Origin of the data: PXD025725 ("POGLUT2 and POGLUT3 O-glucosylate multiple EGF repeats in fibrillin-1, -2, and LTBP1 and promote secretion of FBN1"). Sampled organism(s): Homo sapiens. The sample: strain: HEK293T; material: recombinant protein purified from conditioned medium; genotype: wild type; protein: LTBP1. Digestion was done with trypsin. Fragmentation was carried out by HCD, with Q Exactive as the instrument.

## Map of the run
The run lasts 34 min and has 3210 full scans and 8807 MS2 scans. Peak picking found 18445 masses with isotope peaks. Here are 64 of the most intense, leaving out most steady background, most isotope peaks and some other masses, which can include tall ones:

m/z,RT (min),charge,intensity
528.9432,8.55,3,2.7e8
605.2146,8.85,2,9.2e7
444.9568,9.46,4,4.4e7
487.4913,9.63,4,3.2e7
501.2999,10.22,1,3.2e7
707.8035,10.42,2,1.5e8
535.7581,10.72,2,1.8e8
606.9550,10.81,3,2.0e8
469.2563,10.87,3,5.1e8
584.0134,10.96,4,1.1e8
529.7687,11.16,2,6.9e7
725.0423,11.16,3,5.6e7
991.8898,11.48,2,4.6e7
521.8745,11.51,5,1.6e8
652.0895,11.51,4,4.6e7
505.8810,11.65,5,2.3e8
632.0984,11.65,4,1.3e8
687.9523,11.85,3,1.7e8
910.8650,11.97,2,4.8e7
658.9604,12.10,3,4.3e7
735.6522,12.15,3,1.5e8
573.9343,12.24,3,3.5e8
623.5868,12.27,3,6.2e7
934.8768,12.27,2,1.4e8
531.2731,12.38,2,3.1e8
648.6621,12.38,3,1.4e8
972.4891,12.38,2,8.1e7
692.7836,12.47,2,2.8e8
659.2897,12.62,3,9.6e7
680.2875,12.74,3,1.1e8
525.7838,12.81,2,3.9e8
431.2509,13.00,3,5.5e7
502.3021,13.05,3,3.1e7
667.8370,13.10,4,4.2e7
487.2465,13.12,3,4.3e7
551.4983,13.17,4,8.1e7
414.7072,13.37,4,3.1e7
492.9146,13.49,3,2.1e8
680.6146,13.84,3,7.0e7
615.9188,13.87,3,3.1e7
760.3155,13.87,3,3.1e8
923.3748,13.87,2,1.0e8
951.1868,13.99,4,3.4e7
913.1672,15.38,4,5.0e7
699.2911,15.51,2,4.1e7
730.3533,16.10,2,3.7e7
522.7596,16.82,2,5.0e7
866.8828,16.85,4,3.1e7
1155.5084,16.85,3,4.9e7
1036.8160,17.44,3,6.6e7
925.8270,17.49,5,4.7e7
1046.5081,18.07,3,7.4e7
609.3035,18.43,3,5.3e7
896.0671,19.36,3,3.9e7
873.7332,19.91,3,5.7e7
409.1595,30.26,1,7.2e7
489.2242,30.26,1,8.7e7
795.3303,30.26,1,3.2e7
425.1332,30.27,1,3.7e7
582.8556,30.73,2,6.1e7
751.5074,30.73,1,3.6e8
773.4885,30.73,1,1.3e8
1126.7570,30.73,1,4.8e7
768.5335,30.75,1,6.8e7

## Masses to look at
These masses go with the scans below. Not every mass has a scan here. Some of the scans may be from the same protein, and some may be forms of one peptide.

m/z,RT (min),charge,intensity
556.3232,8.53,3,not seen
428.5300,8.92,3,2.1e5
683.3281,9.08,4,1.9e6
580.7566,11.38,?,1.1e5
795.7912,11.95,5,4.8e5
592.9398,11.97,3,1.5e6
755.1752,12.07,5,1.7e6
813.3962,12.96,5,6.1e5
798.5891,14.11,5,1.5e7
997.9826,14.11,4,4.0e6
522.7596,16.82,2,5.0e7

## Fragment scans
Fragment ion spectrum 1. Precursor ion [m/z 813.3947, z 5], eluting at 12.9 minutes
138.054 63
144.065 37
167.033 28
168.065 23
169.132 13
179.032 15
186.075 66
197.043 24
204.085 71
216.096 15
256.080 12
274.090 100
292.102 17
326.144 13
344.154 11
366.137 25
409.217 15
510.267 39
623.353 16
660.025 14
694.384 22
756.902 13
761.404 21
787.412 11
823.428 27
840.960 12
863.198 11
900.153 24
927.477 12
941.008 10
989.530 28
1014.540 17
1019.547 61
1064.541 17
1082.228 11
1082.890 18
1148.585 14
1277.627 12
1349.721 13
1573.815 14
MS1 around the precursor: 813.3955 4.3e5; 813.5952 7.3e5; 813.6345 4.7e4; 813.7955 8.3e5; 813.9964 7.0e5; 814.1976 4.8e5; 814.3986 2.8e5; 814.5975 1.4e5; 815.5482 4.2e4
Peak labels:
| m/z | ion |
|---|---|
| 138.054 | ox HexNAc fragment |
| 144.065 | ox HexNAc fragment |
| 168.065 | ox HexNAc-2H2O |
| 186.075 | ox HexNAc-H2O |
| 204.085 | ox HexNAc |
| 216.096 | b2 |
| 274.090 | ox NeuAc-H2O |
| 292.102 | ox NeuAc |
| 326.144 | b3-H2O |
| 344.154 | b3 |
| 366.137 | ox HexHexNAc |
| 409.217 | y3 |
| 510.267 | y4 |
| 623.353 | y5 |
| 660.025 | y18(3+) |
| 694.384 | y6 |
| 787.412 | y14(2+) |
| 823.428 | y7 |
| 900.153 | y25(3+) |
| 927.477 | b9 |
| 941.008 | y17(2+) |
| 989.530 | y18(2+) |
| 1014.540 | Y0(3+) |
| 1019.547 | y9 |
| 1064.541 | b10 |
| 1082.228 | Y1(3+) |
| 1148.585 | y10 |
| 1277.627 | y11 |
| 1349.721 | y25(2+) |
| 1573.815 | y14 |
Best candidate: NTQPVAKSTHPPPLPAKEEPVEALTFSR with O-linked sugar of composition HexNAc2Hex2NeuAc1 (+1021.360 Da) (unlocalised)
Probability correct: 90%
Other candidates: none
From: Latent-transforming growth factor beta-binding protein 1 (LTBP1, Q14766)

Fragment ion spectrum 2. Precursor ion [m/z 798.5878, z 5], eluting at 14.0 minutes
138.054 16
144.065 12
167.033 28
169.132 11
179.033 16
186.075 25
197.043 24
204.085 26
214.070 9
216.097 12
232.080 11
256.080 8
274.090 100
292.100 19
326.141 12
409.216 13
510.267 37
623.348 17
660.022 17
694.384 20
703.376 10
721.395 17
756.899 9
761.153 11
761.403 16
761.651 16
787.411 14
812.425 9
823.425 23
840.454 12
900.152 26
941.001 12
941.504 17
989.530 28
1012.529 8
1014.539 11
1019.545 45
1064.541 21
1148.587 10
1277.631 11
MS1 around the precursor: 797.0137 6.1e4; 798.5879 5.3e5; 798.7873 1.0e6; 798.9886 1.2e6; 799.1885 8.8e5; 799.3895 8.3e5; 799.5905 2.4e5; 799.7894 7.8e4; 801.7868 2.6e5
Peak labels:
| m/z | ion |
|---|---|
| 138.054 | ox HexNAc fragment |
| 144.065 | ox HexNAc fragment |
| 186.075 | ox HexNAc-H2O |
| 204.085 | ox HexNAc |
| 216.097 | b2 |
| 274.090 | ox NeuAc-H2O |
| 292.100 | ox NeuAc |
| 326.141 | b3-H2O |
| 409.216 | y3 |
| 510.267 | y4 |
| 623.348 | y5 |
| 660.022 | y18(3+) |
| 694.384 | y6 |
| 721.395 | b7-H2O |
| 761.153 | Y0(4+) |
| 761.403 | Y0(4+)+i |
| 761.651 | Y0(4+)+2i |
| 787.411 | y14(2+) |
| 823.425 | y7 |
| 900.152 | y25(3+) |
| 941.001 | y17(2+) |
| 941.504 | y17(2+)+i |
| 989.530 | y18(2+) |
| 1014.539 | Y0(3+) |
| 1019.545 | y9 |
| 1064.541 | b10 |
| 1148.587 | y10 |
| 1277.631 | y11 |
Best candidate: NTQPVAKSTHPPPLPAKEEPVEALTFSR, carrying O-linked sugar of composition HexNAc1Hex1NeuAc2 (+947.323 Da) at an undetermined site
Probability correct: 90%
Other candidates: none
From: Latent-transforming growth factor beta-binding protein 1 (LTBP1, Q14766)

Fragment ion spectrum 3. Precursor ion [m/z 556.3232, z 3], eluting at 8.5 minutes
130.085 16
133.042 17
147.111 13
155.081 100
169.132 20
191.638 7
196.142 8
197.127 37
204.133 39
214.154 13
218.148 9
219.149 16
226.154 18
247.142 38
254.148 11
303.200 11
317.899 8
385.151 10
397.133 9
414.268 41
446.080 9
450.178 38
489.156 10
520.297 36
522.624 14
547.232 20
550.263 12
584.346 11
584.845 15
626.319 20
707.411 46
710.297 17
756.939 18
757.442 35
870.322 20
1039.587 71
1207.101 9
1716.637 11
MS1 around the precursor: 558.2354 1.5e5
Peak labels:
| m/z | ion |
|---|---|
| 130.085 | y1-NH3 |
| 147.111 | y1 |
| 155.081 | b2 |
| 169.132 | int(PV-CO) |
| 197.127 | int(PV) |
| 218.148 | y2 |
| 219.149 | int(VF-CO) |
| 226.154 | a3 |
| 247.142 | int(VF) |
| 254.148 | b3 |
| 414.268 | y4 |
| 520.297 | y9(2+) |
| 584.346 | y10(2+) |
| 584.845 | y10(2+)+i |
| 626.319 | int(PK[Carbamidomethyl]NTQ) |
| 707.411 | y12(2+) |
| 756.939 | y13(2+) |
| 1039.587 | y9 |
Best candidate: GPVFVKPK[Carbamidomethyl]NTQPVAK
Probability correct: 70%
Other candidates: none
From: Latent-transforming growth factor beta-binding protein 1 (LTBP1, Q14766), if the peptide is right

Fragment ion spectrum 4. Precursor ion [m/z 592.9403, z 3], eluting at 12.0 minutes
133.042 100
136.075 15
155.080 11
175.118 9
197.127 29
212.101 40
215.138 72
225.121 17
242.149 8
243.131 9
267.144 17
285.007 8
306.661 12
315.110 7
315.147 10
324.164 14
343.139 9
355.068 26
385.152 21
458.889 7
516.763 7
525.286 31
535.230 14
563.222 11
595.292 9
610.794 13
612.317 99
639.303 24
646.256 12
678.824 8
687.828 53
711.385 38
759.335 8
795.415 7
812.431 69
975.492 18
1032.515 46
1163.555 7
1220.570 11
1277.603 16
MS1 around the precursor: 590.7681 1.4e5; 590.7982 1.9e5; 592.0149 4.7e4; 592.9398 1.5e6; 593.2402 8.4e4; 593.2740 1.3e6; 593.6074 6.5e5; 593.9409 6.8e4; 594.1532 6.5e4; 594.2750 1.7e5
Peak labels:
| m/z | ion |
|---|---|
| 133.042 | imm(C(cam)) |
| 136.075 | imm(Y) |
| 155.080 | int(PG) |
| 175.118 | y1 |
| 212.101 | int(PGG) |
| 215.138 | a2 |
| 225.121 | b2-H2O |
| 243.131 | b2 |
| 306.661 | y5(2+) |
| 315.110 | int(C[Carbamidomethyl]PG) |
| 343.139 | int(PGGM) |
| 385.152 | b3-H2O |
| 458.889 | y13(3+) |
| 516.763 | y9(2+) |
| 525.286 | y4 |
| 563.222 | int(PGGMGY) |
| 595.292 | y5-NH3 |
| 610.794 | y11(2+) |
| 612.317 | y5 |
| 639.303 | y12(2+) |
| 678.824 | y13-H2O(2+) |
| 687.828 | y13(2+) |
| 711.385 | y6 |
| 759.335 | y14-NH3(2+) |
| 812.431 | y7 |
| 975.492 | y8 |
| 1032.515 | y9 |
| 1163.555 | y10 |
| 1220.570 | y11 |
| 1277.603 | y12 |
Best candidate: EIC[Carbamidomethyl]PGGMGYTVSGVH[Carbamidomethyl]R
Probability correct: 70%
Other candidates: none
From: Latent-transforming growth factor beta-binding protein 1 (LTBP1, Q14766), if the peptide is right

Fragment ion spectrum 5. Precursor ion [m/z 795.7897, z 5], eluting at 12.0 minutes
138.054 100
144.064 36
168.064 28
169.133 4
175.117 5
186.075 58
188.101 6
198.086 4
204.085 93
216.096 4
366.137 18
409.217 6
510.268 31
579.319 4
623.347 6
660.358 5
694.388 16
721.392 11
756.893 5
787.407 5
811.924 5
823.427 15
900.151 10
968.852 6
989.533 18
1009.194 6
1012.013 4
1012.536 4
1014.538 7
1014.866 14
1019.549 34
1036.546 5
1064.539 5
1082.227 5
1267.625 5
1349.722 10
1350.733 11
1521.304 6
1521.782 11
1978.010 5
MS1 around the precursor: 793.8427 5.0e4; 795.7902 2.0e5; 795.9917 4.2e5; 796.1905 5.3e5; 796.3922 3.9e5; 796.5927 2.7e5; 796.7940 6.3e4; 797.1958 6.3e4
Peak labels:
| m/z | ion |
|---|---|
| 138.054 | ox HexNAc fragment |
| 144.064 | ox HexNAc fragment |
| 168.064 | ox HexNAc-2H2O |
| 175.117 | y1 |
| 186.075 | ox HexNAc-H2O |
| 188.101 | a2 |
| 198.086 | b2-H2O |
| 204.085 | ox HexNAc |
| 216.096 | b2 |
| 366.137 | ox HexHexNAc |
| 409.217 | y3 |
| 510.268 | y4 |
| 623.347 | y5 |
| 694.388 | y6 |
| 721.392 | b7-H2O |
| 787.407 | y14(2+) |
| 811.924 | Y1(4+) |
| 823.427 | y7 |
| 900.151 | y25(3+) |
| 989.533 | y18(2+) |
| 1014.538 | Y0(3+) |
| 1014.866 | Y0(3+)+i |
| 1019.549 | y9 |
| 1036.546 | a10 |
| 1064.539 | b10 |
| 1082.227 | Y1(3+) |
| 1349.722 | y25(2+) |
| 1521.304 | Y0(2+) |
Best candidate: NTQPVAKSTHPPPLPAKEEPVEALTFSR with O-linked sugar of composition HexNAc3Hex2 (+933.344 Da) (unlocalised)
Probability correct: 90%
Other candidates: none
From: Latent-transforming growth factor beta-binding protein 1 (LTBP1, Q14766)

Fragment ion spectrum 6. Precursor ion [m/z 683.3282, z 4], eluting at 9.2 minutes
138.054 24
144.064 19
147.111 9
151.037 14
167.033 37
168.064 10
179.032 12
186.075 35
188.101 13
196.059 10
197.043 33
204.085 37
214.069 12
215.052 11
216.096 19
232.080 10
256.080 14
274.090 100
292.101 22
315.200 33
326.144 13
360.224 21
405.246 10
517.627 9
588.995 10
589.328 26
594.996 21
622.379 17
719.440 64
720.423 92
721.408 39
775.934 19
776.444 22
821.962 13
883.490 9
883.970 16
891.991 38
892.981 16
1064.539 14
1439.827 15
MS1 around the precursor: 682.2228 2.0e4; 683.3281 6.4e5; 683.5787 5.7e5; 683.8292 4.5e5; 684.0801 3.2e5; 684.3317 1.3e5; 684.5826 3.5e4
Peak labels: none made
Best candidate: unidentified

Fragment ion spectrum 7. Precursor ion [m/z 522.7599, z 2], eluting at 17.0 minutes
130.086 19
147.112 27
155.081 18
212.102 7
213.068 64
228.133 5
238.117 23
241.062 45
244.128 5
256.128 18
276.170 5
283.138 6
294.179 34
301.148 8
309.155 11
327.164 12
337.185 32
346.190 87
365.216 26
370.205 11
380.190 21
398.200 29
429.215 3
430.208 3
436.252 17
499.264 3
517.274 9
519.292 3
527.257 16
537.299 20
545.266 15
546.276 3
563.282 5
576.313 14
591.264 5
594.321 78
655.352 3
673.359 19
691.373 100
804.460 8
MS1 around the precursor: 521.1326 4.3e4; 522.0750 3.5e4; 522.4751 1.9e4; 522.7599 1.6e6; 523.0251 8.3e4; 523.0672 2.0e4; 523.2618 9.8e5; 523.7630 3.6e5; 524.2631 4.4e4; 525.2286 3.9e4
Peak labels:
| m/z | ion |
|---|---|
| 130.086 | y1-NH3 |
| 147.112 | y1 |
| 155.081 | int(PG) |
| 213.068 | a2 |
| 238.117 | int(PGT-H2O) |
| 241.062 | b2 |
| 244.128 | int(TAA) |
| 256.128 | int(PGT) |
| 276.170 | y2-H2O |
| 294.179 | y2 |
| 301.148 | int(GTAA) |
| 327.164 | int(PGTA) |
| 337.185 | y7-H2O(2+) |
| 346.190 | y7(2+) |
| 365.216 | y3 |
| 398.200 | int(PGTAA) |
| 436.252 | y4 |
| 519.292 | y5-H2O |
| 537.299 | y5 |
| 545.266 | int(PGTAAF) |
| 576.313 | y6-H2O |
| 594.321 | y6 |
| 673.359 | y7-H2O |
| 691.373 | y7 |
| 804.460 | y8 |
Best candidate: C[Pyro-carbamidomethyl]PLPGTAAFK
Probability correct: 75%
Other candidates: none
From: Latent-transforming growth factor beta-binding protein 1 (LTBP1, Q14766), if the peptide is right

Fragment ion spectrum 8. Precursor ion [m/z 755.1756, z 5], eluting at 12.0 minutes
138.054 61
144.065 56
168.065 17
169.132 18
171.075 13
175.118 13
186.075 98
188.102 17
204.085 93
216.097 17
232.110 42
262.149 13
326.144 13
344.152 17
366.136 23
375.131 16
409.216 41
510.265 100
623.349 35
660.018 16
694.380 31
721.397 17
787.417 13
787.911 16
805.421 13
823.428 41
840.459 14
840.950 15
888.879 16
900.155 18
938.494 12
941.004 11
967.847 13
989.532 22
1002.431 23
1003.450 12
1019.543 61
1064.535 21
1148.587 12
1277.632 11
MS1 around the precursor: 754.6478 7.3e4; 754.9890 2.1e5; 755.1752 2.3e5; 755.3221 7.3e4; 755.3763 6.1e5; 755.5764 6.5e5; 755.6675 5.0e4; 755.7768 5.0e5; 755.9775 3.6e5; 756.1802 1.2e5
Peak labels: none made
Best candidate: no confident match

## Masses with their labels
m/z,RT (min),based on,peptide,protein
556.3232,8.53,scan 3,GPVFVKPK[Carbamidomethyl]NTQPVAK (uncertain),"LTBP1, if the peptide is right"
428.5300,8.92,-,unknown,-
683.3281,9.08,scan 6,unknown,-
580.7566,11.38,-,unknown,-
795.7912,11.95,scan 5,"NTQPVAKSTHPPPLPAKEEPVEALTFSR plus O-linked sugar of composition HexNAc3Hex2 (+933.344 Da), site not determined",LTBP1
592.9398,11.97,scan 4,EIC[Carbamidomethyl]PGGMGYTVSGVH[Carbamidomethyl]R (uncertain),"LTBP1, if the peptide is right"
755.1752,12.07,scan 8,unknown,-
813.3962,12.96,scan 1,"NTQPVAKSTHPPPLPAKEEPVEALTFSR and O-linked sugar of composition HexNAc2Hex2NeuAc1 (+1021.360 Da), position not fixed by the fragments",LTBP1
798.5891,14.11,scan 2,"NTQPVAKSTHPPPLPAKEEPVEALTFSR plus O-linked sugar of composition HexNAc1Hex1NeuAc2 (+947.323 Da), site not determined",LTBP1
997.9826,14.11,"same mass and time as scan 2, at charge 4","NTQPVAKSTHPPPLPAKEEPVEALTFSR, carrying O-linked sugar of composition HexNAc1Hex1NeuAc2 (+947.323 Da) at an undetermined site",LTBP1
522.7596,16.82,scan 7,C[Pyro-carbamidomethyl]PLPGTAAFK (uncertain),"LTBP1, if the peptide is right"